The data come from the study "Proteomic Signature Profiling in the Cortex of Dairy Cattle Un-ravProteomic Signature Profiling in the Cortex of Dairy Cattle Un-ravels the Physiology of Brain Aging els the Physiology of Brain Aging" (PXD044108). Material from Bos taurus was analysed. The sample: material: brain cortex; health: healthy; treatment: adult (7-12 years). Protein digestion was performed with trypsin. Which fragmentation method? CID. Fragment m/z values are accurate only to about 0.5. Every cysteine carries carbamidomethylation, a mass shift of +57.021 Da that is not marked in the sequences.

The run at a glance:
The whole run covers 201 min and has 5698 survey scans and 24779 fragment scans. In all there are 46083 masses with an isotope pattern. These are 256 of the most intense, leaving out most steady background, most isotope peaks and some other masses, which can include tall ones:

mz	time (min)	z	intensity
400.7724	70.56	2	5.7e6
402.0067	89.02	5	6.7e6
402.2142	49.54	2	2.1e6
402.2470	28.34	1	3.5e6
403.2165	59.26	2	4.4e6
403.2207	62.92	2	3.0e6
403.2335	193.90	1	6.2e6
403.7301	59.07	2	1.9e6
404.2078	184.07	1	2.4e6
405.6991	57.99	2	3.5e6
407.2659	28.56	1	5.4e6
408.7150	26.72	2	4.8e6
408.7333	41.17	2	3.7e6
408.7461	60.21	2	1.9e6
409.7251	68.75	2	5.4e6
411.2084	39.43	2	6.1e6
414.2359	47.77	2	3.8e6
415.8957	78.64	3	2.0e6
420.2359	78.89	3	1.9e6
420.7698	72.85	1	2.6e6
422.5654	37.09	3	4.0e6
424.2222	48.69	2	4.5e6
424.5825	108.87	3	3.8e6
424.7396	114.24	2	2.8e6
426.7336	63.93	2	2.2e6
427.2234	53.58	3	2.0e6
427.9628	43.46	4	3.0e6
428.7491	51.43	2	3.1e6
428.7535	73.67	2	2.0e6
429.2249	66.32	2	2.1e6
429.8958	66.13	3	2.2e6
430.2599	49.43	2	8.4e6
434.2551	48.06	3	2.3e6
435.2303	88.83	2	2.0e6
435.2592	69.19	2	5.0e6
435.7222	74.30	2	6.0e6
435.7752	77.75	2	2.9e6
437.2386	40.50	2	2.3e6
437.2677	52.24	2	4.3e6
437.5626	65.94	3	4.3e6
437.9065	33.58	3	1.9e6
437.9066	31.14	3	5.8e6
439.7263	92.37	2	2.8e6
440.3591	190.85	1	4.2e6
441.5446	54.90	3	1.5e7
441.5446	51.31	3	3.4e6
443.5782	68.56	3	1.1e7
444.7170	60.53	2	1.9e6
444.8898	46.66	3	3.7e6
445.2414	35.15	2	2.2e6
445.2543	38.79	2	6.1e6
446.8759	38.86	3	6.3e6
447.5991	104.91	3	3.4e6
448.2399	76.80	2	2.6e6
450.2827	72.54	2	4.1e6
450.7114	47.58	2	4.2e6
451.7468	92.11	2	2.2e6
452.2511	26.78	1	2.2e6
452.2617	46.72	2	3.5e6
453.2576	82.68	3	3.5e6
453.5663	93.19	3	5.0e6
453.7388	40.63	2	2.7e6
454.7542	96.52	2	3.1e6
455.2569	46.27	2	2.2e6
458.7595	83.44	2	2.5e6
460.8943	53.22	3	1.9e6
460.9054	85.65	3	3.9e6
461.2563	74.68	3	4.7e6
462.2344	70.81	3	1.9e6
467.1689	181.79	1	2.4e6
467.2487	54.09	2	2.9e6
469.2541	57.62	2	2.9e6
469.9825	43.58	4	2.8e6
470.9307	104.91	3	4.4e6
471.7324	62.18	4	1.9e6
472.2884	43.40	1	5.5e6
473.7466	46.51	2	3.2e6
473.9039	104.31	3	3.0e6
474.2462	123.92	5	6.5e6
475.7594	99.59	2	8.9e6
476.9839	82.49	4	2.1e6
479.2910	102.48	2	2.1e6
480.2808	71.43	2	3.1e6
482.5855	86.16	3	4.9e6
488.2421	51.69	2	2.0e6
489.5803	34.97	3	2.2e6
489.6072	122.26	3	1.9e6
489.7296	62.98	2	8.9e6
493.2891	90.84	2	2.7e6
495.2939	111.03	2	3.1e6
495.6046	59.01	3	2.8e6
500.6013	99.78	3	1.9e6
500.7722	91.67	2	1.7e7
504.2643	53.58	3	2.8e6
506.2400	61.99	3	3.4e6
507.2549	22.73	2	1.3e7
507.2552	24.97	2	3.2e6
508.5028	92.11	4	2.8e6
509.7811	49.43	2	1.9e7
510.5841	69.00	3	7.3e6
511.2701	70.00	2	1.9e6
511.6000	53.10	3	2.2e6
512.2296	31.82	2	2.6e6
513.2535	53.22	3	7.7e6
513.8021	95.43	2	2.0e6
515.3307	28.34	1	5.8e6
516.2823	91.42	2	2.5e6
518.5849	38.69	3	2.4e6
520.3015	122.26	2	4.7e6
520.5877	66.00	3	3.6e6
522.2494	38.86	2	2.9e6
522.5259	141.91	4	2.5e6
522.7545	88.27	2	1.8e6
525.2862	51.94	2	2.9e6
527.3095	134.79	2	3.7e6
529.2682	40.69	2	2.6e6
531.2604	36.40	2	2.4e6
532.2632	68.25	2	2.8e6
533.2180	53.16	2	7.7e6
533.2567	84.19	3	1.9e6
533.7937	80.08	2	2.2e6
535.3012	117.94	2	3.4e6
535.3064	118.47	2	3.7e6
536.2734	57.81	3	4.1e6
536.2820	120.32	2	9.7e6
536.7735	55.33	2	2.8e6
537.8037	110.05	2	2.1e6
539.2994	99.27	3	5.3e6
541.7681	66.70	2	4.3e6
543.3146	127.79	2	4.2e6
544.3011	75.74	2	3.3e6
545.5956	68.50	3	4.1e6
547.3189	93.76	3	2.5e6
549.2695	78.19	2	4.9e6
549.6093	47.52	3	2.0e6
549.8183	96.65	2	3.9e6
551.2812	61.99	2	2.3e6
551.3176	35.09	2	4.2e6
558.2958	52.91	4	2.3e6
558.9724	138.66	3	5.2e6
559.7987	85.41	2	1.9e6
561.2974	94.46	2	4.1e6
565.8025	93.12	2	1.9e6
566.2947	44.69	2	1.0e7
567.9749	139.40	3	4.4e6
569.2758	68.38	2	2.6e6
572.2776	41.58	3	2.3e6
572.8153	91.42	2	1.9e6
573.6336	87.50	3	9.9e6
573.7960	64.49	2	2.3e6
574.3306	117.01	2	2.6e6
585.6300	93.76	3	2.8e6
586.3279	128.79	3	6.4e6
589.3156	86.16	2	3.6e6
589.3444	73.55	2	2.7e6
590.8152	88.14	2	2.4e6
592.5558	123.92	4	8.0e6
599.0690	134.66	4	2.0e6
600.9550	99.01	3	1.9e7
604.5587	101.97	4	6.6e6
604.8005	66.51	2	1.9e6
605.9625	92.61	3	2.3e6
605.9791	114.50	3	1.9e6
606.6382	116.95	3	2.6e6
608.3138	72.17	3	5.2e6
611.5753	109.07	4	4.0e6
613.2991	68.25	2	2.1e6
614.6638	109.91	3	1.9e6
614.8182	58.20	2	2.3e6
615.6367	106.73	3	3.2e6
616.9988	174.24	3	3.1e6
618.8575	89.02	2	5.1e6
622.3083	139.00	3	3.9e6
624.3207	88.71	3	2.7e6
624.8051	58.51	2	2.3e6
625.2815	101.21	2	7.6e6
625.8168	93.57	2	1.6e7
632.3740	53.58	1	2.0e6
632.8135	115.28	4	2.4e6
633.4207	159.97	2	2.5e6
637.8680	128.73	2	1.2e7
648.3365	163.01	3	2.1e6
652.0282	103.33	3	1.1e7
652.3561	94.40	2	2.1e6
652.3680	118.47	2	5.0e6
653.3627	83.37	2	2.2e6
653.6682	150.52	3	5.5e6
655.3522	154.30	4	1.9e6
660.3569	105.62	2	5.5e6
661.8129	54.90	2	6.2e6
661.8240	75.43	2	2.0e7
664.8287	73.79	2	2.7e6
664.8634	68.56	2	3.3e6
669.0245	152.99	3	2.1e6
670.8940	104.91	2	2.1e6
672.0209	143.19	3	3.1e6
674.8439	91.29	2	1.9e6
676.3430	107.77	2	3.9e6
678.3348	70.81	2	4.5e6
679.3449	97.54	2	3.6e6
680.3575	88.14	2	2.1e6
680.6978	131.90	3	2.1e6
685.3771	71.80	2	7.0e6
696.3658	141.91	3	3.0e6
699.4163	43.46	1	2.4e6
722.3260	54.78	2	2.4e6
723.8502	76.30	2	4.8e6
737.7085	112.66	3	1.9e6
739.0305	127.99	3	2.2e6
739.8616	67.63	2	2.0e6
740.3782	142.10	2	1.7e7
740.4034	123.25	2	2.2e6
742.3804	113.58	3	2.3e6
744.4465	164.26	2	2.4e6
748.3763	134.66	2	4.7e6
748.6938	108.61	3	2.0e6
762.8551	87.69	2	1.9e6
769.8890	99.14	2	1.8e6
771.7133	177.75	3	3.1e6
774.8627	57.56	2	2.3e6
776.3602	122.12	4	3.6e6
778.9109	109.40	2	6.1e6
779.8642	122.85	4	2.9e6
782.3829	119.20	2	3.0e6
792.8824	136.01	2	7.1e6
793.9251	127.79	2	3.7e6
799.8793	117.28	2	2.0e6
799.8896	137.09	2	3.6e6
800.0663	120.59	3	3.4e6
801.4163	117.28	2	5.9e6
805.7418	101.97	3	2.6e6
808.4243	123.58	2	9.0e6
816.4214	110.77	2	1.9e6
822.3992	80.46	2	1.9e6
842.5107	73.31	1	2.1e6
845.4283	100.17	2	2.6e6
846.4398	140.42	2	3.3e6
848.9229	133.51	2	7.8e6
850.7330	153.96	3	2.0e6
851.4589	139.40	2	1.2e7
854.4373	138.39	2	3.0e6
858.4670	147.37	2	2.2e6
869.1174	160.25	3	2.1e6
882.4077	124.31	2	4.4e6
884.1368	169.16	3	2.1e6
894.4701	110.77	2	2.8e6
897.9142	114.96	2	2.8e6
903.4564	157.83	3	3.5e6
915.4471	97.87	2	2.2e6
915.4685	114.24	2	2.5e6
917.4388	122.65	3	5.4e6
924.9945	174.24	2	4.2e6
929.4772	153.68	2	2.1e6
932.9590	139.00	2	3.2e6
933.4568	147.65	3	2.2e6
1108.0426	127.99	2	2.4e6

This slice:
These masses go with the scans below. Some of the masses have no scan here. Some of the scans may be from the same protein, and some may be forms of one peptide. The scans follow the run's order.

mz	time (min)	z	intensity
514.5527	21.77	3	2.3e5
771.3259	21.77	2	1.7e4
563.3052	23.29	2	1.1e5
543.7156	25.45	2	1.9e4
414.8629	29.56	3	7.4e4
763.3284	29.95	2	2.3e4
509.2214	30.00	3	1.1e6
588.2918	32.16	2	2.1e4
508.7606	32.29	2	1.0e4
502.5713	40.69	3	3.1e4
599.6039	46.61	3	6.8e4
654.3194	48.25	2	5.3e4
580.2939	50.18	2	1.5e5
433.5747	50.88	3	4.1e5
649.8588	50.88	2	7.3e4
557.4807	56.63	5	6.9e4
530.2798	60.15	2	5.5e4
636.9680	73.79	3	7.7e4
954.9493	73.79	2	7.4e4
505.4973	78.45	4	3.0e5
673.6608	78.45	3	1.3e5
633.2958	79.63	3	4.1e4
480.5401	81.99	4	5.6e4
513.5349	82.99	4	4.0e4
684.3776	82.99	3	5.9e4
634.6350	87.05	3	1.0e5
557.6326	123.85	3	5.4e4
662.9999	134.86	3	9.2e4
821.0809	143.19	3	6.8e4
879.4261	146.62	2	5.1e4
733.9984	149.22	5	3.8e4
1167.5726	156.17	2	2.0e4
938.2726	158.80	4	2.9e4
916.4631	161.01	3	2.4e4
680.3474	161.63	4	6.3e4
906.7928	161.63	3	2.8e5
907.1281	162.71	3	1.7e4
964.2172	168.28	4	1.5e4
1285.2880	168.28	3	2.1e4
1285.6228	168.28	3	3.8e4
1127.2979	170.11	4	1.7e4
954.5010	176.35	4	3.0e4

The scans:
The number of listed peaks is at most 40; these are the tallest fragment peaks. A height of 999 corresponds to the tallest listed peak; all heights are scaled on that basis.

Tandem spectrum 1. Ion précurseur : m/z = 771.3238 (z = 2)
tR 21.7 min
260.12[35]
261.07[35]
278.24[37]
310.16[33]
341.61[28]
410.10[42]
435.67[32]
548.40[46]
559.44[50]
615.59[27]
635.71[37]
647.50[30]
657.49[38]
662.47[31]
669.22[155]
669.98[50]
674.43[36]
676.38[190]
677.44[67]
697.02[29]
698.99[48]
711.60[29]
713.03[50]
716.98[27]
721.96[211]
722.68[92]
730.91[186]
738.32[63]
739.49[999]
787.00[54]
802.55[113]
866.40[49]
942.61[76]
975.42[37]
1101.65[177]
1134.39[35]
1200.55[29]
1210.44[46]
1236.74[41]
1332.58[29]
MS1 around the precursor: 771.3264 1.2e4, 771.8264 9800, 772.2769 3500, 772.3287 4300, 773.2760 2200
Assignment: GM[Oxidation]HVCHQPGNTCK
Estimated confidence: confident
Protein: Synaptophysin (SYP, P20488)
Peak assignments: y11^2+ 669.22; y6 676.38; y6 isotope 677.44; b6 738.32; b7 866.40; y9 1101.65; b10 1134.39; y10 1200.55

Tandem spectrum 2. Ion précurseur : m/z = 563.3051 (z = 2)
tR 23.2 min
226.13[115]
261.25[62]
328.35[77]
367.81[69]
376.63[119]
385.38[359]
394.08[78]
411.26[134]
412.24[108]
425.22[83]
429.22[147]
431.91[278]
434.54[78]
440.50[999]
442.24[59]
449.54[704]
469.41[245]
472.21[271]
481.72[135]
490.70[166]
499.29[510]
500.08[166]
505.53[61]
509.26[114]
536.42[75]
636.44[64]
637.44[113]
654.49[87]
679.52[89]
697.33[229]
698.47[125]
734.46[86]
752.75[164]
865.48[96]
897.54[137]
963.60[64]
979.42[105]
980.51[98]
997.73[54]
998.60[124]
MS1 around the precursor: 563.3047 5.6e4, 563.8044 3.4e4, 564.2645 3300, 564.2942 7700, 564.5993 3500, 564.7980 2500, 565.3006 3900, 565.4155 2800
Assignment: [Acetyl]-ADSRPKPANK
Estimated confidence: confident
Protein: Tubulin polymerization-promoting protein (TPPP, Q27957)
Peak assignments: y2 261.25; y4-H2O 411.26; y4 429.22; y8-H2O^2+ 440.50; y8^2+ 449.54; b4 472.21; y6-H2O 636.44; y6-NH3 637.44; y6 654.49; b6 697.33; b6 isotope 698.47; b8 865.48; y8 897.54; b9 979.42

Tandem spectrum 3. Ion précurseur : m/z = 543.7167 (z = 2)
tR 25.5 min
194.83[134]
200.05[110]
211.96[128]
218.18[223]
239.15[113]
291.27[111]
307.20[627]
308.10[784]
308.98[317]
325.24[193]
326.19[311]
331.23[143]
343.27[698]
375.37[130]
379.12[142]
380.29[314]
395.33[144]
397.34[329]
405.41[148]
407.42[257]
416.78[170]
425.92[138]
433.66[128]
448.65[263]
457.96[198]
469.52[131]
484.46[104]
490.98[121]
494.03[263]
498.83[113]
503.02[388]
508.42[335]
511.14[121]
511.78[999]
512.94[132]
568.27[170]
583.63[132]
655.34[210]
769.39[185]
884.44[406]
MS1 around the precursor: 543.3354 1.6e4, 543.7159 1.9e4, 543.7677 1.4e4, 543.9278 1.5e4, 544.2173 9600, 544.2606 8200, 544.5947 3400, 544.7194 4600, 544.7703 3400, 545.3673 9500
Assignment: SDDNSYEEK
Estimated confidence: fairly confident
Protein: Serine--tRNA ligase, cytoplasmic (SARS1, Q9GMB8)
Peak assignments: y4 568.27; y5 655.34; y6 769.39; y7 884.44

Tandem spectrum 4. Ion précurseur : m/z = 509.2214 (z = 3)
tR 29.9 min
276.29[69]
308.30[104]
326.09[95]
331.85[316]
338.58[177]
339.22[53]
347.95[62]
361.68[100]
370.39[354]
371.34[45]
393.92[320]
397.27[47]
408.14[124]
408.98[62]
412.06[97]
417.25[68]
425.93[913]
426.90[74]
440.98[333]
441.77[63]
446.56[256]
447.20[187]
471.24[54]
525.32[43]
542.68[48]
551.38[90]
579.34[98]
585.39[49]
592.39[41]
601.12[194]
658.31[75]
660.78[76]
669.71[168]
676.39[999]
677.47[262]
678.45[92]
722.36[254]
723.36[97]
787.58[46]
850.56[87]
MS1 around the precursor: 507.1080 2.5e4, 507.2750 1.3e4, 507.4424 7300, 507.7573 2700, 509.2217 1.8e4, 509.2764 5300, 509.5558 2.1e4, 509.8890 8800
Relative to scan 1, this peptide measures about 15.99 Da lighter. The peaks in common include scan 1's y6 and y11^2+. Moved by the same mass: that scan's b6 to 722.36, b7 to 850.56.
Assignment: GMHVCHQPGNTCK
Estimated confidence: confident
Protein: Synaptophysin (SYP, P20488)
Peak assignments: b3-H2O 308.30; b3 326.09; y6^2+ 338.58; b6^2+ 361.68; y7-H2O^2+ 393.92; a4 397.27; y3 408.14; b7^2+ 425.93; y8^2+ 471.24; y5 579.34; b5 585.39; y10^2+ 601.12; y11^2+ 669.71; y6 676.39; y6 isotope 677.47; b6 722.36; b6 isotope 723.36; b7 850.56

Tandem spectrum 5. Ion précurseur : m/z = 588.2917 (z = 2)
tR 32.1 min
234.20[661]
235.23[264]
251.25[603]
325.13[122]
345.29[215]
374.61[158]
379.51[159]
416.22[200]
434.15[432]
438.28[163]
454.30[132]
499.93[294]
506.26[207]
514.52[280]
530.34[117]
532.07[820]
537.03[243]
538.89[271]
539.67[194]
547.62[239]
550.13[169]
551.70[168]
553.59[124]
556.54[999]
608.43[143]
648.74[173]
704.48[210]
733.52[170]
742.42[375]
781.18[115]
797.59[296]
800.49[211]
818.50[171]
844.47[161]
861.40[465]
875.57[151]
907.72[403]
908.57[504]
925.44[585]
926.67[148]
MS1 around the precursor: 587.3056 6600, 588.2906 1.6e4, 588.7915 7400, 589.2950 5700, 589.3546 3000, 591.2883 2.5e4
Assignment: LHQM[Oxidation]TDLSSK
Estimated confidence: confident
Protein: Heat shock 70 kDa protein 12A (HSPA12A, A0A3Q1M166)
Peak assignments: y2 234.20; b2 251.25; y4 434.15; y9^2+ 532.07; b6 742.42; y7 797.59; y8 925.44

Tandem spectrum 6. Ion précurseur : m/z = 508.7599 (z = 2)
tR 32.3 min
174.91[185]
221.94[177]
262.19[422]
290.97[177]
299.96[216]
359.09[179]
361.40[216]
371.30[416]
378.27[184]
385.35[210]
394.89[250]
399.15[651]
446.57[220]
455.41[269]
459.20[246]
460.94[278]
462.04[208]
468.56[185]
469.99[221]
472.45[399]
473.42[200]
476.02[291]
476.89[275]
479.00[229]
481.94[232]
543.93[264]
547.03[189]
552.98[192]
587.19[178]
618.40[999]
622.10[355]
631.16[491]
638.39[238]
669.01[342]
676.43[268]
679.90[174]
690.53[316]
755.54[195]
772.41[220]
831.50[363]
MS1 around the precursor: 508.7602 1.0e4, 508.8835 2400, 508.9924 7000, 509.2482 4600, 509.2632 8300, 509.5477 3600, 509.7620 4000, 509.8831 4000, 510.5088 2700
Assignment: ANNVQEVSR
Estimated confidence: confident
Protein: Mitochondrial disaggregase (CLPB, Q5E9N5)
Peak assignments: y2 262.19; y3 361.40; b4 399.15; y5 618.40; b6-H2O 638.39; b7 755.54; y7 831.50

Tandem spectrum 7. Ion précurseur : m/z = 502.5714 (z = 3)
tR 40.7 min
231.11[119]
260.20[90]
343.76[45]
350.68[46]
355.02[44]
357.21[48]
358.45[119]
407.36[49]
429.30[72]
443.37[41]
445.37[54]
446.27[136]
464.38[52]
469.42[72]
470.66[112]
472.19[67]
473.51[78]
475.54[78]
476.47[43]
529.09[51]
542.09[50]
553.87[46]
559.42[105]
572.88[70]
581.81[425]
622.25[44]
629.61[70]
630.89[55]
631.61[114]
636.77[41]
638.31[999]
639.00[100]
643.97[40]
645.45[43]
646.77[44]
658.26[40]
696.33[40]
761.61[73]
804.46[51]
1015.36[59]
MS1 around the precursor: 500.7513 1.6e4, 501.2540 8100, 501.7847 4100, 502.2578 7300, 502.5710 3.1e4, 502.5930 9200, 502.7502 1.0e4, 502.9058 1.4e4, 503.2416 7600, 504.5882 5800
Assignment: TEISEDDTGDKAPK
Estimated confidence: fairly confident
Protein: Receptor expression-enhancing protein 2 (REEP2, Q2KI30)
Peak assignments: b2 231.11; y7^2+ 358.45; y4 443.37; b8^2+ 446.27; y11^2+ 581.81; b12^2+ 631.61; y12^2+ 638.31

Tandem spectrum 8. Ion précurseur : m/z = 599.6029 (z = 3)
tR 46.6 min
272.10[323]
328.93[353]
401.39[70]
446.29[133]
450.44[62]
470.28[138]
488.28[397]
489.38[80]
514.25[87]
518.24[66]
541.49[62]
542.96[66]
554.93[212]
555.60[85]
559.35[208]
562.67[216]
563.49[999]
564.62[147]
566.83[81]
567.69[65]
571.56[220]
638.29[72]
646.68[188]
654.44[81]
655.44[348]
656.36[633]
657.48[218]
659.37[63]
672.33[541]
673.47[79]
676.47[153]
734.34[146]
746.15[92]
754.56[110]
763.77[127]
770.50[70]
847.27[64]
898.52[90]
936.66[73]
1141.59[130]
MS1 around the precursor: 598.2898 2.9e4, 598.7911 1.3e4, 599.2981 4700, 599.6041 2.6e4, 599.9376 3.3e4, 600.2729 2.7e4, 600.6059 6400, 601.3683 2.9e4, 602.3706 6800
Assignment: DKDSPEPEENPASEPR
Estimated confidence: confident
Protein: Hepatic and glial cell adhesion molecule (HEPACAM, A4FUY1)
Peak assignments: y2 or b5^2+ 272.10; y6^2+ 328.93; y3 401.39; b4 446.29; y8^2+ 450.44; y4-H2O 470.28; y4 488.28; y4 isotope 489.38; b9^2+ 514.25; y5 559.35; y10^2+ 563.49; b10^2+ 571.56; y6-H2O 638.29; b12^2+ 655.44; y6 656.36; y6 isotope 657.48; b6 672.33; b6 isotope 673.47; y12^2+ 676.47; b14-H2O^2+ 754.56; b14^2+ 763.77; y7 770.50; b8 898.52; b10 1141.59

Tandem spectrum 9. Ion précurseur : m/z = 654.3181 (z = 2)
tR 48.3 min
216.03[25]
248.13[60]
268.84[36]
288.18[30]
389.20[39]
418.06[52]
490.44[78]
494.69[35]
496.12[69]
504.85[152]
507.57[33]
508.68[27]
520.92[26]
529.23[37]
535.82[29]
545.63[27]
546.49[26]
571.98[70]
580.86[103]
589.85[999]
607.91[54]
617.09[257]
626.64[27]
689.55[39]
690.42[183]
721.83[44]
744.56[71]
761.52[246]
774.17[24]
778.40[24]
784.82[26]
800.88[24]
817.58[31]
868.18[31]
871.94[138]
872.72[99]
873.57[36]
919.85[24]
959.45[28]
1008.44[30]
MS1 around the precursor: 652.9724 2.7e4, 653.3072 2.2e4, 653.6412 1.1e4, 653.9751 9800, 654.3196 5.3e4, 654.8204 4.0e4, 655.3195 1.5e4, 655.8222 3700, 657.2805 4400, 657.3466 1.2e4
Assignment: MESKNVTENQK
Estimated confidence: tentative
Protein: Progesterone immunomodulatory binding factor 1 (PIBF1, A0AAA9SBY9), if the peptide is right
Peak assignments: y3 389.20; b5 589.85

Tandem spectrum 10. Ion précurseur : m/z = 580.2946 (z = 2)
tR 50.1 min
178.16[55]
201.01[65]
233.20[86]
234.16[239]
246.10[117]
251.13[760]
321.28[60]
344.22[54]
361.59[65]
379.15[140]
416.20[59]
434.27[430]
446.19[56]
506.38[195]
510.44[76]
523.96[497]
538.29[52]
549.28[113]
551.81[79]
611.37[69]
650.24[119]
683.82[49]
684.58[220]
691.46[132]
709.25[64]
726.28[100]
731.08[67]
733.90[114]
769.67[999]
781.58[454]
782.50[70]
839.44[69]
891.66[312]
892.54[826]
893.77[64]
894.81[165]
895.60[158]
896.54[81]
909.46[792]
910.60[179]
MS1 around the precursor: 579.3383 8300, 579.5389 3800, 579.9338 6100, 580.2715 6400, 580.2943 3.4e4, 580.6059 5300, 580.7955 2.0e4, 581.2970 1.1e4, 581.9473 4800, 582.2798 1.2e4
Relative to scan 5, the neutral mass is about 15.99 Da lighter. The peaks in common include scan 5's b2, y2 and y4. Moved by the same mass, divided by the ion's charge: that scan's b6 to 726.28, y7 to 781.58, y8 to 909.46, y9^2+ to 523.96.
Assignment: LHQMTDLSSK
Estimated confidence: confident
Protein: Heat shock 70 kDa protein 12A (HSPA12A, A0A3Q1M166)
Peak assignments: b2-H2O 233.20; y2 234.16; b2 251.13; y3 321.28; b3 379.15; y4-H2O 416.20; y4 434.27; y8-H2O^2+ 446.19; b4 510.44; y9^2+ 523.96; y5 549.28; b5 611.37; y6 650.24; b6-NH3 709.25; b6 726.28; y7 781.58; y7 isotope 782.50; b7 839.44; y8 909.46; y8 isotope 910.60

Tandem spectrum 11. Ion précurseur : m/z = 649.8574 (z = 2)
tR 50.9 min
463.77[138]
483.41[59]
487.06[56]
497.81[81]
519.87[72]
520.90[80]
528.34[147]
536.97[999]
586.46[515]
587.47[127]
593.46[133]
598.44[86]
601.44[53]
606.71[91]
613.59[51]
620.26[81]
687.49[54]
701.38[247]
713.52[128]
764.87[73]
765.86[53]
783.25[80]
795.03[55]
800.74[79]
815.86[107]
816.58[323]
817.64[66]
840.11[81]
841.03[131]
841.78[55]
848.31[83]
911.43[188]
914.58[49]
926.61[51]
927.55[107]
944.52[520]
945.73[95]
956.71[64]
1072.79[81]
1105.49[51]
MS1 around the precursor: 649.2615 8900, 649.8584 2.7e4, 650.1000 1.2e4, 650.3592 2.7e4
Assignment: LIKQDDGGSPIR
Estimated confidence: confident
Protein: Neural cell adhesion molecule 1 (NCAM1, P31836)
Peak assignments: b4 483.41; y10^2+ 536.97; y6 586.46; y6 isotope 587.47; y11^2+ 593.46; b5 598.44; y7 701.38; b6 713.52; y8 816.58; y8 isotope 817.64; b9 914.58; y9-H2O 926.61; y9-NH3 927.55; y9 944.52; y10 1072.79

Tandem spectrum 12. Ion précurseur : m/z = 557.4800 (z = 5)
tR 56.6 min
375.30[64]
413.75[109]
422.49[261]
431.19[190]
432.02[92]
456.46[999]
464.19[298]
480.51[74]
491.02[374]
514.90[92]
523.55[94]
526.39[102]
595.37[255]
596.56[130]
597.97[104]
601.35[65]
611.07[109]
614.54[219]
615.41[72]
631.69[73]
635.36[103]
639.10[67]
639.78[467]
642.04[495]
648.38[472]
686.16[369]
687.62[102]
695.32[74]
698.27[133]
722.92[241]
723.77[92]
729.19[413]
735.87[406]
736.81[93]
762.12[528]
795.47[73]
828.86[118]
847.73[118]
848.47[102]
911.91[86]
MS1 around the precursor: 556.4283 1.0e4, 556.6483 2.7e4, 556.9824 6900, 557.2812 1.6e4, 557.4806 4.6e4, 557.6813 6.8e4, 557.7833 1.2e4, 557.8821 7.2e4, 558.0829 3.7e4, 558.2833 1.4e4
Assignment: unassigned

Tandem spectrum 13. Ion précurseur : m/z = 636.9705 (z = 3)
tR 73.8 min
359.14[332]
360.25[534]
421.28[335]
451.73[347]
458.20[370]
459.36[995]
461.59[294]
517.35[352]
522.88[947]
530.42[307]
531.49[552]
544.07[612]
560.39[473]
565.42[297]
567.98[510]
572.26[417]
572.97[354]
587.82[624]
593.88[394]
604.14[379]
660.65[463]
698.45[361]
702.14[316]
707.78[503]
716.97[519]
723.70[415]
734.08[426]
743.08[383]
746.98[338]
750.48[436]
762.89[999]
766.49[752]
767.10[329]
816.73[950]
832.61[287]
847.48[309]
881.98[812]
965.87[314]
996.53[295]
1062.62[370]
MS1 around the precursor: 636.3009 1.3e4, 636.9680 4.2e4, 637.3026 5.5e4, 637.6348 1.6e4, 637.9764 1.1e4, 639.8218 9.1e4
Assignment: CVVTAEDGTESEATVNVK
Estimated confidence: confident
Protein: Neural cell adhesion molecule 1 (NCAM1, P31836)
Peak assignments: b3 359.14; y3 360.25; y4 459.36; b5 531.49; y5 560.39; y11^2+ 567.98; b16^2+ or b8 832.61; y8 847.48; b17^2+ 881.98; b10 1062.62

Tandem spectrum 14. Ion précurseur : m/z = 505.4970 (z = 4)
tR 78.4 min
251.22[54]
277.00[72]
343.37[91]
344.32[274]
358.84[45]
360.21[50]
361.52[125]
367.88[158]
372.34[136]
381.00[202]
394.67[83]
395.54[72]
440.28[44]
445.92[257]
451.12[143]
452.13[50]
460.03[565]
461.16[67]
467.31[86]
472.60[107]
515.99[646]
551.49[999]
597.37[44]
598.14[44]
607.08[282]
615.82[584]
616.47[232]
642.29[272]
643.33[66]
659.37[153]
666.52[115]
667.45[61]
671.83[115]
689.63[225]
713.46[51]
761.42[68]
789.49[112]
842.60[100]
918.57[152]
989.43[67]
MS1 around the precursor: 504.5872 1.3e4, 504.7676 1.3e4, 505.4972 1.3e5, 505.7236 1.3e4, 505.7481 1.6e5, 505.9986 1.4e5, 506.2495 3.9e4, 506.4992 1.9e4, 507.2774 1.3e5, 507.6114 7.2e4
Assignment: LHEVYFEAPTCQGDPKK
Estimated confidence: fairly confident
Protein: Synaptophysin (SYP, P20488)
Peak assignments: b2 251.22; y9^3+ 344.32; y3 372.34; b7^2+ or y12^3+ 460.03; y8^2+ 467.31; y9^2+ 515.99; y10^2+ 551.49; y11-H2O^2+ 607.08; y11^2+ 615.82; b5 642.29; b5 isotope 643.33; y12^2+ 689.63; a6 761.42; b6 789.49; b7 918.57; b8 989.43

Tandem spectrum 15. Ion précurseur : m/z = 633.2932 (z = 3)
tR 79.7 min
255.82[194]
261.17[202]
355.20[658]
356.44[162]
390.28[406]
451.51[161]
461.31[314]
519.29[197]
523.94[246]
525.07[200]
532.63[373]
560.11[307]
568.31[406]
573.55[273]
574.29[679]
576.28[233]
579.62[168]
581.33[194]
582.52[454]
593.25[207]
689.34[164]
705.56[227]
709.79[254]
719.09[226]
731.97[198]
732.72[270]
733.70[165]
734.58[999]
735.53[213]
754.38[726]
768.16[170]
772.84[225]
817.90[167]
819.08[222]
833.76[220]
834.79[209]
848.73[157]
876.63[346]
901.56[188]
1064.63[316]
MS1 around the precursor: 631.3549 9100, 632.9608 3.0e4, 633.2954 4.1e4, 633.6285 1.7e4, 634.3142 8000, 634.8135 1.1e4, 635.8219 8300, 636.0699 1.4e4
Assignment: VDKNDEAEYVCIAENK selected as M+1
Estimated confidence: confident
Protein: Neural cell adhesion molecule 1 (NCAM1, P31836)
Peak assignments: y2 261.17; y3 390.28; b8^2+ 451.51; y4 461.31; b9-H2O^2+ 523.94; b9^2+ 532.63; b10-H2O^2+ 573.55; y5 574.29; b10^2+ 582.52; b12^2+ 719.09; y6 734.58; y6 isotope 735.53; b13^2+ 754.38; b14^2+ 819.08; y7 or y14-NH3^2+ 833.76; b8 901.56; b9 1064.63

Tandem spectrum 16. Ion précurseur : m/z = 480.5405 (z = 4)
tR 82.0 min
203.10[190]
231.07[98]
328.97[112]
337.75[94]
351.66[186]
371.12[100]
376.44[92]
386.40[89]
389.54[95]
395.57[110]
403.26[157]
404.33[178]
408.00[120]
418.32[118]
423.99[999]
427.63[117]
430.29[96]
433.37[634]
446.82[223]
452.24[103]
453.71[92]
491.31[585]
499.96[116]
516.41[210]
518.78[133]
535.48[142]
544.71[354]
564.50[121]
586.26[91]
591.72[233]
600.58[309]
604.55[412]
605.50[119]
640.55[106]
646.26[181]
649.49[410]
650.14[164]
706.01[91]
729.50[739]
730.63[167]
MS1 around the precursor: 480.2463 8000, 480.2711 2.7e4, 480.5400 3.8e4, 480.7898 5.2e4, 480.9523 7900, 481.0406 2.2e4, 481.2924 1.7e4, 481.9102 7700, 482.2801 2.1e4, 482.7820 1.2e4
Assignment: EVHKLIEGKAPIISGVTK
Estimated confidence: confident
Protein: Tubulin polymerization-promoting protein (TPPP, Q27957)
Peak assignments: y4 404.33; y8^2+ 408.00; y5 491.31; y12^2+ 600.58; y6 604.55; y6 isotope 605.50; b12-H2O^2+ 649.49

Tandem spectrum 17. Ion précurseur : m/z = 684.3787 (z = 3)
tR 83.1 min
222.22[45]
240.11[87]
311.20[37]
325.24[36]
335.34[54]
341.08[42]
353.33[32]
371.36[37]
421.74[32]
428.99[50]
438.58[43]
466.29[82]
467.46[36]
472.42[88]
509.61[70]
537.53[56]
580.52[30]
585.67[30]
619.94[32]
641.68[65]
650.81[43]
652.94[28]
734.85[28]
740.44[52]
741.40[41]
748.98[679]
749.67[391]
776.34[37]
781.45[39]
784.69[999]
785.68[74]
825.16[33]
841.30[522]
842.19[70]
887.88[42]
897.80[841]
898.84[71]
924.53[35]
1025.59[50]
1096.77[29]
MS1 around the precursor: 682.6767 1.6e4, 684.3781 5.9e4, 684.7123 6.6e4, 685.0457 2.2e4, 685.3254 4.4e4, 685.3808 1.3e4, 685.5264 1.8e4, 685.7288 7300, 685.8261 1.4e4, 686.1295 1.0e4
Assignment: EKLIAPVAEEETRIPNNK
Estimated confidence: confident
Protein: L-lactate dehydrogenase B chain (LDHB, Q5E9B1)
Peak assignments: b2-H2O 240.11; y7^2+ 421.74; b4-H2O 466.29; y4 472.42; y11^2+ 650.81; y13^2+ 748.98; y14^2+ 784.69; y15^2+ 841.30; y16^2+ 897.80

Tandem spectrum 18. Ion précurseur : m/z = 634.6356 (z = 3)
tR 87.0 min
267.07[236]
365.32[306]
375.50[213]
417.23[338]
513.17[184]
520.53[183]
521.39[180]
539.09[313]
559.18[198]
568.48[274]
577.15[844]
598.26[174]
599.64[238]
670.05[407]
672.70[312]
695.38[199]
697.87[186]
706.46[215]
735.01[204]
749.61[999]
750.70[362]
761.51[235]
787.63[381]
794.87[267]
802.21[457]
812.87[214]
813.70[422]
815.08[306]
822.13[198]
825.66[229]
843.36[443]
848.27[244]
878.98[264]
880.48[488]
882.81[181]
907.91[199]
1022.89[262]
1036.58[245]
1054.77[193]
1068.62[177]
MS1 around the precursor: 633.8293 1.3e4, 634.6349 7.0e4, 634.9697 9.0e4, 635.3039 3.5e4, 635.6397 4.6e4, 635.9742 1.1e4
Assignment: AAVN[Deamidated]GYSSSDTVGAGFAQAK
Estimated confidence: leaning
Protein: Heat shock 70 kDa protein 12A (HSPA12A, A0A3Q1M166), if the peptide is right
Peak assignments: y8^2+ 375.50; y4 417.23; b6-H2O 559.18; b12-H2O^2+ 568.48; b6 or b12^2+ 577.15; b15^2+ 670.05; y8 749.61; y8 isotope 750.70; b18^2+ 843.36; y9 848.27; y18^2+ 880.48

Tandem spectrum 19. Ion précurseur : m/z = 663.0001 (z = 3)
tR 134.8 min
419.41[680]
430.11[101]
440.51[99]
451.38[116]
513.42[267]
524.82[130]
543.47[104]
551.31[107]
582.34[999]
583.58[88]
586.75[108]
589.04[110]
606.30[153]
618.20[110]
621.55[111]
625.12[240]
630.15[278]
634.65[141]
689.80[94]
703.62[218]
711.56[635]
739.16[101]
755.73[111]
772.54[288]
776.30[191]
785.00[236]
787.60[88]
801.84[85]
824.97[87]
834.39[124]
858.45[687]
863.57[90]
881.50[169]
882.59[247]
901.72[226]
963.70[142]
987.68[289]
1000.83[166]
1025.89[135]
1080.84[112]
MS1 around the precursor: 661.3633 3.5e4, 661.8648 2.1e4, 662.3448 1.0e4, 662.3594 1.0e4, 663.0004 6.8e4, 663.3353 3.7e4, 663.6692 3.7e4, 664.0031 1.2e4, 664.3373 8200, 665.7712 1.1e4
Assignment: TKSDLNIEVEFEYPFR
Estimated confidence: fairly confident
Protein: Synaptophysin (SYP, P20488)
Peak assignments: y3 419.41; y6^2+ 430.11; b8^2+ 451.38; y4 582.34; b12^2+ 703.62; y5 711.56; b7 772.54; b13^2+ 785.00; y6 858.45; b8 901.72; y7 987.68; b9 1000.83

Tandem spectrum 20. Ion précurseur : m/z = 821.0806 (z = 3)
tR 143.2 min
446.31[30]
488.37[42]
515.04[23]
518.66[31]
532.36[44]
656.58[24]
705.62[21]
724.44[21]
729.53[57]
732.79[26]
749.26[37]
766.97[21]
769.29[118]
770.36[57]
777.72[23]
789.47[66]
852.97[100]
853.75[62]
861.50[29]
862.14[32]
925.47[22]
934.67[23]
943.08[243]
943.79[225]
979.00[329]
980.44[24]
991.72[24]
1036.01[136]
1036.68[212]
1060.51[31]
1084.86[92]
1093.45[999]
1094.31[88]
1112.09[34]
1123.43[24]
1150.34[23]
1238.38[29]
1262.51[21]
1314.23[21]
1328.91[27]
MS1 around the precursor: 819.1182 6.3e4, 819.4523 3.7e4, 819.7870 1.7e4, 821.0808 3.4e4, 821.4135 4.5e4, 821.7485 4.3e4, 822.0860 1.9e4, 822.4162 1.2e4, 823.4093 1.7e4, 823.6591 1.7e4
Assignment: YLNDAYQCADVIWQYGLLKK
Estimated confidence: fairly confident
Protein: Glutathione S-transferase LANCL1 (LANCL1, F1MVX2)
Peak assignments: y14^2+ 861.50; y15^2+ 943.08; y16^2+ 979.00; y17^2+ 1036.01; b18-H2O^2+ or y18-NH3^2+ 1084.86; y18^2+ 1093.45

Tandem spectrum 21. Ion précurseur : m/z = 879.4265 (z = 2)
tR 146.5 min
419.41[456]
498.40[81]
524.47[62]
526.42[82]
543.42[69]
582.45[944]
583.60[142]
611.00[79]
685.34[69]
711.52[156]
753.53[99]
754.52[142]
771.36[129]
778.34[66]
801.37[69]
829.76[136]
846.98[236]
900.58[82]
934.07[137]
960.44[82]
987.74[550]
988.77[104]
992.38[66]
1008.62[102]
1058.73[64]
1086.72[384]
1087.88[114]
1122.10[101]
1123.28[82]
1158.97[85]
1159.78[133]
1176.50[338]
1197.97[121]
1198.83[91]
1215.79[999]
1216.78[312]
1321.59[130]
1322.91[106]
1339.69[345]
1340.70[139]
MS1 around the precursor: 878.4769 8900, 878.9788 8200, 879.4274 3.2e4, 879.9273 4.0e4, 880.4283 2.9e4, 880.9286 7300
Against scan 19, the neutral mass is about 229.14 Da lighter. Recurring here: that scan's y3, y4, y5 and y7. Shifted by that mass: that scan's b7 to 543.42 (b5 here), b9 to 771.36 (b7 here).
Assignment: SDLNIEVEFEYPFR
Estimated confidence: confident
Protein: Synaptophysin (SYP, P20488)
Peak assignments: y3 419.41; b5-NH3 526.42; b5 543.42; y4 582.45; y4 isotope 583.60; y5 711.52; b7-H2O 753.53; b7-NH3 754.52; b7 771.36; b8 900.58; y7 987.74; y7 isotope 988.77; y8 1086.72; y8 isotope 1087.88; b10-NH3 1159.78; b10 1176.50; y9 1215.79; y9 isotope 1216.78; b11 1339.69; b11 isotope 1340.70

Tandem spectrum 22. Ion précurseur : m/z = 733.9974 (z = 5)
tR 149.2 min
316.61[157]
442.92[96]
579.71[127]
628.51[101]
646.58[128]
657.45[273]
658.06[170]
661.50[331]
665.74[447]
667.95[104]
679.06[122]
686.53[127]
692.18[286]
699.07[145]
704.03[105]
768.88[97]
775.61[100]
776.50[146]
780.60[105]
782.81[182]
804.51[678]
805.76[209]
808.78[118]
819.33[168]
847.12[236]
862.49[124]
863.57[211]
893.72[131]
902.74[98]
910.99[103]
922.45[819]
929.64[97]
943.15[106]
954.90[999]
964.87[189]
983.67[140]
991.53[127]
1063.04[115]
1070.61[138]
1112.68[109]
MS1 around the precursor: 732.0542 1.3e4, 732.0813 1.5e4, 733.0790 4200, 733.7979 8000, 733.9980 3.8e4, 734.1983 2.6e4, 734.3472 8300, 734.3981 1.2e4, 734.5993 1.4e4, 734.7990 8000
Assignment: LIQHAQIPPEDSEIITNMAHLGVPIVTDSTLRR selected as M+1
Estimated confidence: tentative
Not ruled out: LIQHAQIPPEDSEIITN[Deamidated]MAHLGVPIVTDSTLRR (doubtful)
The extra dalton could be deamidation or an isotope peak.
Protein: Syntaxin-binding protein 1 (STXBP1, P61763), if the peptide is right
Peak assignments (top candidate): y12^2+ 657.45; y18^3+ 661.50; b12^2+ 665.74; y19^3+ 699.07; a7 776.50; b7 804.51; y22^3+ 808.78; y23^3+ 847.12; b16^2+ 893.72; y25^3+ 922.45; y26^3+ 954.90; y18^2+ 991.53

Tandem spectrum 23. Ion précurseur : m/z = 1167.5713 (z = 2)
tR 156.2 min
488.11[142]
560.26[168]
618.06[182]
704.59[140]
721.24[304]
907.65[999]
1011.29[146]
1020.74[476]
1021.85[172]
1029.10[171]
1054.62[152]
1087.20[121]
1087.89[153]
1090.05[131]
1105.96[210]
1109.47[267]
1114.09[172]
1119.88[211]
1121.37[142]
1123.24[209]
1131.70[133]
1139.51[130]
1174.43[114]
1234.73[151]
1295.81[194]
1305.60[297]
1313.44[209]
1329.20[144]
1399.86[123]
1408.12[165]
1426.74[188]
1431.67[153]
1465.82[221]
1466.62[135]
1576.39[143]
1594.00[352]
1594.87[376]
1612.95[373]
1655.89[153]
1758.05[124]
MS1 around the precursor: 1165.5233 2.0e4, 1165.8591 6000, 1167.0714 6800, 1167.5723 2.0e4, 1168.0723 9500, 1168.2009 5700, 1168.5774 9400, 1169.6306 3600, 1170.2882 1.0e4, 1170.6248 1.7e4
Assignment: YLNDAYQCADVIWQYGLLK selected as M+1
Estimated confidence: confident
Protein: Glutathione S-transferase LANCL1 (LANCL1, F1MVX2)
Peak assignments: b5-NH3 560.26; y10^2+ 618.06; y6-NH3 704.59; y6 721.24; y7 907.65; y8 1020.74; y8 isotope 1021.85; y17^2+ 1029.10; y9 1119.88; y10 1234.73; y11 1305.60; b11 1313.44; b12 1426.74; y12 1465.82; y12 isotope 1466.62; y13 1594.00; b13-H2O 1594.87; b13 1612.95

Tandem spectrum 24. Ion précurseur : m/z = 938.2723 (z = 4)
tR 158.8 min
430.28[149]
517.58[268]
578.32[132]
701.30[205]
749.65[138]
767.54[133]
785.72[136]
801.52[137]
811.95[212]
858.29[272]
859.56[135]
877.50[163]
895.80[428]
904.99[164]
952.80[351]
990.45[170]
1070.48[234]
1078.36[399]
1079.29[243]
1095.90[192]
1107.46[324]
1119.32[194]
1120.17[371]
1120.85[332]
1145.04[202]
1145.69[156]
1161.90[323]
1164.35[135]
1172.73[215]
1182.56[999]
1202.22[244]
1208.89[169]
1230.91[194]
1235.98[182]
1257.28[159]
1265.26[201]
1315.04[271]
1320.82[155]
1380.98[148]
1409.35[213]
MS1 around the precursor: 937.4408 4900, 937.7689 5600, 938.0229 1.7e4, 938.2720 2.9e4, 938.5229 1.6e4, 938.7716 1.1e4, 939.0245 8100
Assignment: LIAPVAEEETRIPNNKITVVGVGQVGMACAISILGK selected as M+2
Estimated confidence: leaning
Protein: L-lactate dehydrogenase B chain (LDHB, Q5E9B1), if the peptide is right
Peak assignments: y4 430.28; y5 517.58; b14^2+ 767.54; b23^3+ 801.52; b9 952.80; b31^3+ 1078.36; y11 1120.85; b33^3+ 1145.04; b22^2+ 1172.73; b34^3+ 1182.56; b24^2+ 1265.26; b25^2+ 1315.04

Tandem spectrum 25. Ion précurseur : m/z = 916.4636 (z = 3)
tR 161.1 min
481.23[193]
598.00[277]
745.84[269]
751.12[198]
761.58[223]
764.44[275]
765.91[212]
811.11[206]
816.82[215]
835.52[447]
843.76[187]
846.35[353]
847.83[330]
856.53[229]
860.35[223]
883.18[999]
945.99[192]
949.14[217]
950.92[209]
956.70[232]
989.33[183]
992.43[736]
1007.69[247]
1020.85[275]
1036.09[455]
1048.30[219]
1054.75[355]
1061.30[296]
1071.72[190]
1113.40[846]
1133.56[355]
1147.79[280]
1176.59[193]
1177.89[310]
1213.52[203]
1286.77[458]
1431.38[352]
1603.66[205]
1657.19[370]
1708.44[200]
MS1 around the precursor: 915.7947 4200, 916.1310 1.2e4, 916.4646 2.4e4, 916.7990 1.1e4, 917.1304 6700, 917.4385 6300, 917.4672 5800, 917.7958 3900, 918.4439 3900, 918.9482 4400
Assignment: RLSLEAEGAGEGAAAAGAELSALEEAFR selected as M+1
Estimated confidence: fairly confident
Protein: Tubulin polymerization-promoting protein (TPPP, Q27957)
Peak assignments: y6 764.44; y7 835.52; b8 or b19^2+ 856.53; y20^2+ 945.99; b21^2+ 956.70; b22^2+ 992.43; b24^2+ 1113.40; b25^2+ 1177.89; b26^2+ or a13 1213.52; b27^2+ 1286.77

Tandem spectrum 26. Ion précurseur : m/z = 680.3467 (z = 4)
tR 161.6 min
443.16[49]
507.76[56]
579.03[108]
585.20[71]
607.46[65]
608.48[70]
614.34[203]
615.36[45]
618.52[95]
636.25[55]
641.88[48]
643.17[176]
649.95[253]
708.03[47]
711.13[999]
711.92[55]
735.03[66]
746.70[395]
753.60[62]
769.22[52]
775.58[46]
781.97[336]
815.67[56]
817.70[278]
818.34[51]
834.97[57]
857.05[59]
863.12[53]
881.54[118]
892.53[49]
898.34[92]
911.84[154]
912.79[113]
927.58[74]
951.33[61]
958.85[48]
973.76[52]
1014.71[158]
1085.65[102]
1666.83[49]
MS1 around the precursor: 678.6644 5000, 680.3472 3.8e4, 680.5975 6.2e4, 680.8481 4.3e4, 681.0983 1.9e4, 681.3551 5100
Assignment: LSLEAEGAGEGAAAAGAELSALEEAFRK
Estimated confidence: fairly confident
Protein: Tubulin polymerization-promoting protein (TPPP, Q27957)
Peak assignments: b4 443.16; b13^2+ 579.03; b14^2+ 614.34; b6 643.17; b15^2+ 649.95; y13^2+ 711.13; y14^2+ 746.70; y15^2+ 781.97; y16^2+ 817.70; b19^2+ 834.97; y18^2+ 881.54; y7 892.53; b11 1014.71; b12 1085.65

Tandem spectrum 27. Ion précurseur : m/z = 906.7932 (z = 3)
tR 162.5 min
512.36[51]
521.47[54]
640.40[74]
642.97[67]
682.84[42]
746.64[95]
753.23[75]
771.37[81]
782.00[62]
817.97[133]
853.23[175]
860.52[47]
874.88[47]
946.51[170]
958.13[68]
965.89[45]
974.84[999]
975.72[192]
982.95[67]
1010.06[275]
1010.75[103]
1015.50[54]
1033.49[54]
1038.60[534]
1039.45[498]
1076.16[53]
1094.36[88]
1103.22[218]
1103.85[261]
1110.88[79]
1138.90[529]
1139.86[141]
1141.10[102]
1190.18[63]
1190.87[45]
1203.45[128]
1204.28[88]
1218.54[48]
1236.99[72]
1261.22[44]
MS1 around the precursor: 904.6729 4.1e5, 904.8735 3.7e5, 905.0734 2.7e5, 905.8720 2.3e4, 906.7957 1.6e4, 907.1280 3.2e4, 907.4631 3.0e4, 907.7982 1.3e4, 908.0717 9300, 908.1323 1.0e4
Assignment: LSLEAEGAGEGAAAAGAELSALEEAFRK
Estimated confidence: fairly confident
Protein: Tubulin polymerization-promoting protein (TPPP, Q27957)
Peak assignments: y4 521.47; y14^2+ 746.64; b8 771.37; y15^2+ 782.00; y17^2+ 853.23; y20^2+ 974.84; y21^2+ 1010.06; y9-NH3 1033.49; y22^2+ 1038.60; y23-H2O^2+ or y23-NH3^2+ 1094.36; y23^2+ 1103.22; y24^2+ 1138.90; y25^2+ 1203.45

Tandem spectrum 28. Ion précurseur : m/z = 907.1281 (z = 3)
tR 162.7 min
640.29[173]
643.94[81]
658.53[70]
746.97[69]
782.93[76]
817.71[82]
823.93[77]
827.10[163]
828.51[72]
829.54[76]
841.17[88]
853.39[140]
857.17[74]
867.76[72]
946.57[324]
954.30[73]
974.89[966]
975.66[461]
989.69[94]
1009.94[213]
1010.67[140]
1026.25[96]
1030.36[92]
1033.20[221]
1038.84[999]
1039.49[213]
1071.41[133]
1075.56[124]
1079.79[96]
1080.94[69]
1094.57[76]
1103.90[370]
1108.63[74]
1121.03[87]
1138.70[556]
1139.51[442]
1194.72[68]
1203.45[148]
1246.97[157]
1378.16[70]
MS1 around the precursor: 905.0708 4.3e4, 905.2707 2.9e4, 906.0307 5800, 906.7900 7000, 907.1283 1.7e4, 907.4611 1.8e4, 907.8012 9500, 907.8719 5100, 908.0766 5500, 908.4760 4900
Assignment: none found

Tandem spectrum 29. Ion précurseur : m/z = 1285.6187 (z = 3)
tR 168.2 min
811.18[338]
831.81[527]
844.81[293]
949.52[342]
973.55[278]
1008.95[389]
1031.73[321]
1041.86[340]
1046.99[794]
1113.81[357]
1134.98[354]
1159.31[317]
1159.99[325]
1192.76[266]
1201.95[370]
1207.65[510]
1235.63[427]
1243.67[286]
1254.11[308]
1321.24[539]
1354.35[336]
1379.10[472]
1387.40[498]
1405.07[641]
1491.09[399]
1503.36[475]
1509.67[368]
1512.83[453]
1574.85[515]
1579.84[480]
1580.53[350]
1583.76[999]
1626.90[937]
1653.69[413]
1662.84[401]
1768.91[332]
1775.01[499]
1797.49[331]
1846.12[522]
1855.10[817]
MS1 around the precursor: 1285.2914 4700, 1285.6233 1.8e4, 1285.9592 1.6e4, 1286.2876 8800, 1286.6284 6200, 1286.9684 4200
Assignment: GVHQPFDVSAFN[Deamidated]ASYSDSGLFGFYTISQAASAGDVIK
Estimated confidence: tentative
Not ruled out: GVHQ[Deamidated]PFDVSAFNASYSDSGLFGFYTISQAASAGDVIK (doubtful); GVHQPFDVSAFNASYSDSGLFGFYTISQAASAGDVIK selected as M+1 (doubtful)
Protein: Cytochrome b-c1 complex subunit 2, mitochondrial (UQCRC2, P23004), if the peptide is right
Peak assignments (top candidate): y9 831.81; y11 1046.99; y12 1159.99; y13-NH3 1243.67; b28^2+ 1512.83; b32^2+ 1662.84; y17 1775.01; b36^2+ 1855.10

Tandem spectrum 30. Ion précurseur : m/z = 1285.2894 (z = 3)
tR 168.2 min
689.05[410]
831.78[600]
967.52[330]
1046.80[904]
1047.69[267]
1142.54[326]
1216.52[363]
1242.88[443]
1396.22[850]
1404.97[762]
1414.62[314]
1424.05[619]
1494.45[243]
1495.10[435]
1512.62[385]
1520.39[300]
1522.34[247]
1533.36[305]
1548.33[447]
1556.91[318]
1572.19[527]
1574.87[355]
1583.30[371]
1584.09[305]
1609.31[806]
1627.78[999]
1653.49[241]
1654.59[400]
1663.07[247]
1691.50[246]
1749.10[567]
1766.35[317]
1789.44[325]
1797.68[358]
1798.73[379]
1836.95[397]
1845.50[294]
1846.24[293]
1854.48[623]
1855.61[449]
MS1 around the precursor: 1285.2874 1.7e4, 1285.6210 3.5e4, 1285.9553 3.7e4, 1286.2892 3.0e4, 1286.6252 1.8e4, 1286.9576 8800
Assignment: GVHQPFDVSAFNASYSDSGLFGFYTISQAASAGDVIK
Estimated confidence: fairly confident
Protein: Cytochrome b-c1 complex subunit 2, mitochondrial (UQCRC2, P23004)
Peak assignments: y9 831.78; b9 967.52; y11 1046.80; y11 isotope 1047.69; b22^2+ 1142.54; b23^2+ 1216.52; y24^2+ 1242.88; b26^2+ 1404.97; y14 1424.05; b28^2+ 1512.62; b30^2+ 1583.30; y16 1627.78; b32-H2O^2+ 1653.49; b36-H2O^2+ 1845.50; b36^2+ 1854.48

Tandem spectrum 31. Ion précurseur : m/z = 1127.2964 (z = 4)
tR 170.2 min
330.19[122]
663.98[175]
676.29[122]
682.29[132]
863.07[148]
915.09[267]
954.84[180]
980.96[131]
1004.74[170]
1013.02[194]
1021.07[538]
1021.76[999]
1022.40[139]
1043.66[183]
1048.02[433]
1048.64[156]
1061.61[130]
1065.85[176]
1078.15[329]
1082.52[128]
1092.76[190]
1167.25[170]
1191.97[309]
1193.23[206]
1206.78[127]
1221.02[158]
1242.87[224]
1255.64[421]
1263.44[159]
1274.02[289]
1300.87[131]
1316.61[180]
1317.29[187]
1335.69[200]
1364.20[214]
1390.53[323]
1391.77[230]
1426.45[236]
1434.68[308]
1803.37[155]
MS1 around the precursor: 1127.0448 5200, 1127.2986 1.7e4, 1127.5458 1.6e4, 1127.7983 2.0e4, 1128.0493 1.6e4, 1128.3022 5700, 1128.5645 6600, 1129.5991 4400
Assignment: GFDPSSPVLHELTFQAM[Oxidation]SYDLLPIENDVYKYETSGIGEAR selected as M+1
Estimated confidence: tentative
Not ruled out: GFDPSSPVLHELTFQAM[Oxidation]SYDLLPIEN[Deamidated]DVYKYETSGIGEAR (doubtful)
The extra dalton could be deamidation or an isotope peak.
Protein: Syntaxin-binding protein 1 (STXBP1, P61763), if the peptide is right
Peak assignments (top candidate): b18^2+ 980.96; y18^2+ 1021.07; y10 1082.52; y21^2+ 1191.97; y23^2+ 1316.61; y24^2+ 1390.53; y38^3+ 1434.68; y31^2+ 1803.37

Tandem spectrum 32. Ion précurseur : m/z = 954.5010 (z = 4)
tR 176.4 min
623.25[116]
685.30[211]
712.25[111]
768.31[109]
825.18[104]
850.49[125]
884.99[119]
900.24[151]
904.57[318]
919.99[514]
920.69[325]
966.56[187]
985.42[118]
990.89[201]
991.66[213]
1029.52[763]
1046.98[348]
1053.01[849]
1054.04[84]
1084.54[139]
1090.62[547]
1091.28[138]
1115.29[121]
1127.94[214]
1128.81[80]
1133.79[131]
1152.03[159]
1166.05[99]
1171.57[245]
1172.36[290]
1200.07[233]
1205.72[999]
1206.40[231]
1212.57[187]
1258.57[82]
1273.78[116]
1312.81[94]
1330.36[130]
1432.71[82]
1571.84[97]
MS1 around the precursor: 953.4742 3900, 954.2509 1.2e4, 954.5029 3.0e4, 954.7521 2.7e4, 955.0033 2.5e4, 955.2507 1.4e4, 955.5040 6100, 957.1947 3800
Assignment: SLTDELALVDVLEDKLKGEMMDLQHGSLFLQTPK selected as M+1
Estimated confidence: tentative
Not ruled out: SLTDELALVDVLEDKLKGEMMDLQHGSLFLQ[Deamidated]TPK (doubtful); SLTDELALVDVLEDKLKGEMMDLQ[Deamidated]HGSLFLQTPK (doubtful)
Protein: L-lactate dehydrogenase B chain (LDHB, Q5E9B1)
Peak assignments (top candidate): b7-H2O 712.25; y24^3+ 919.99; y17^2+ 966.56; y28^3+ 1053.01; y29^3+ 1090.62; b21^2+ 1166.05; y32^3+ 1205.72; b26-NH3^2+ or b26-H2O^2+ 1432.71

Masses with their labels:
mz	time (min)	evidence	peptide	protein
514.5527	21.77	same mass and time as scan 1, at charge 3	GM[Oxidation]HVCHQPGNTCK	SYP
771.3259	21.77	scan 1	GM[Oxidation]HVCHQPGNTCK	SYP
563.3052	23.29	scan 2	[Acetyl]-ADSRPKPANK	TPPP
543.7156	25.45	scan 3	SDDNSYEEK	SARS1
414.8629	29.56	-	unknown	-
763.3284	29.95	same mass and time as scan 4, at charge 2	GMHVCHQPGNTCK	SYP
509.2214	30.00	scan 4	GMHVCHQPGNTCK	SYP
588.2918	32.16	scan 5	LHQM[Oxidation]TDLSSK	HSPA12A
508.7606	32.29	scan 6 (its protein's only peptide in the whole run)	ANNVQEVSR	CLPB (rests on one peptide)
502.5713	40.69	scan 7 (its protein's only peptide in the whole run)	TEISEDDTGDKAPK	REEP2 (rests on one peptide)
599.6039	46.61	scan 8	DKDSPEPEENPASEPR	HEPACAM
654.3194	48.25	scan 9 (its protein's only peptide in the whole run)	MESKNVTENQK (only a guess)	PIBF1, if the peptide is right (rests on one peptide)
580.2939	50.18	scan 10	LHQMTDLSSK	HSPA12A
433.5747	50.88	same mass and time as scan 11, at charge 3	LIKQDDGGSPIR	NCAM1
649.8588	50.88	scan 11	LIKQDDGGSPIR	NCAM1
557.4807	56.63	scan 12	unknown	-
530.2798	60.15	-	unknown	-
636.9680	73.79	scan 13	CVVTAEDGTESEATVNVK	NCAM1
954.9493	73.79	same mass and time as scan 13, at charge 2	CVVTAEDGTESEATVNVK	NCAM1
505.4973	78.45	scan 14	LHEVYFEAPTCQGDPKK	SYP
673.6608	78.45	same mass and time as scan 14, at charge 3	LHEVYFEAPTCQGDPKK	SYP
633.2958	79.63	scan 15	VDKNDEAEYVCIAENK selected as M+1	NCAM1
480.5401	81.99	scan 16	EVHKLIEGKAPIISGVTK	TPPP
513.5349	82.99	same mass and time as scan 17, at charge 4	EKLIAPVAEEETRIPNNK	LDHB
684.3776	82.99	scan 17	EKLIAPVAEEETRIPNNK	LDHB
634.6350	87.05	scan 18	AAVN[Deamidated]GYSSSDTVGAGFAQAK (uncertain)	HSPA12A, if the peptide is right
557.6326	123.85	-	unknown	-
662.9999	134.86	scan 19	TKSDLNIEVEFEYPFR	SYP
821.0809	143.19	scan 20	YLNDAYQCADVIWQYGLLKK	LANCL1
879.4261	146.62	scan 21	SDLNIEVEFEYPFR	SYP
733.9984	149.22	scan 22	LIQHAQIPPEDSEIITNMAHLGVPIVTDSTLRR selected as M+1 (only a guess)	STXBP1, if the peptide is right
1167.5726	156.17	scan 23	YLNDAYQCADVIWQYGLLK selected as M+1	LANCL1
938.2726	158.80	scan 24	LIAPVAEEETRIPNNKITVVGVGQVGMACAISILGK selected as M+2 (uncertain)	LDHB, if the peptide is right
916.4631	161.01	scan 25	RLSLEAEGAGEGAAAAGAELSALEEAFR selected as M+1	TPPP
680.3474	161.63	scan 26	LSLEAEGAGEGAAAAGAELSALEEAFRK	TPPP
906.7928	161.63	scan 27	LSLEAEGAGEGAAAAGAELSALEEAFRK	TPPP
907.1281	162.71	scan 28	unknown	-
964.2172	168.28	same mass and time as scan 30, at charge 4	GVHQPFDVSAFNASYSDSGLFGFYTISQAASAGDVIK	UQCRC2
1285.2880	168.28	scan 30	GVHQPFDVSAFNASYSDSGLFGFYTISQAASAGDVIK	UQCRC2
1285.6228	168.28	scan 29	GVHQPFDVSAFN[Deamidated]ASYSDSGLFGFYTISQAASAGDVIK (only a guess)	UQCRC2, if the peptide is right
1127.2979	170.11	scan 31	GFDPSSPVLHELTFQAM[Oxidation]SYDLLPIENDVYKYETSGIGEAR selected as M+1 (only a guess)	STXBP1, if the peptide is right
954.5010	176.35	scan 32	SLTDELALVDVLEDKLKGEMMDLQHGSLFLQTPK selected as M+1 (modification uncertain)	LDHB

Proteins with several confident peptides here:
- Scans 1, 4, 14, 19 and 21: 4 peptides of Synaptophysin (SYP, P20488). These scans cover residues 61-93 and 179-191 of its 313 residues.
- Scans 2, 16, 25, 26 and 27: 4 peptides of Tubulin polymerization-promoting protein (TPPP, Q27957). These scans cover residues 2-11, 28-56 and 138-155 of its 218 residues.
- Scans 11, 13 and 15: 3 peptides of Neural cell adhesion molecule 1 (NCAM1, P31836). These scans cover residues 96-113, 276-291 and 630-641 of its 853 residues.
- Scans 17 and 32: 2 peptides of L-lactate dehydrogenase B chain (LDHB, Q5E9B1). These scans cover residues 6-23 and 44-77 of its 334 residues. Scan 24 may belong here too.
- Scans 20 and 23: 2 peptides of Glutathione S-transferase LANCL1 (LANCL1, F1MVX2). These scans cover residues 298-317 of its 399 residues.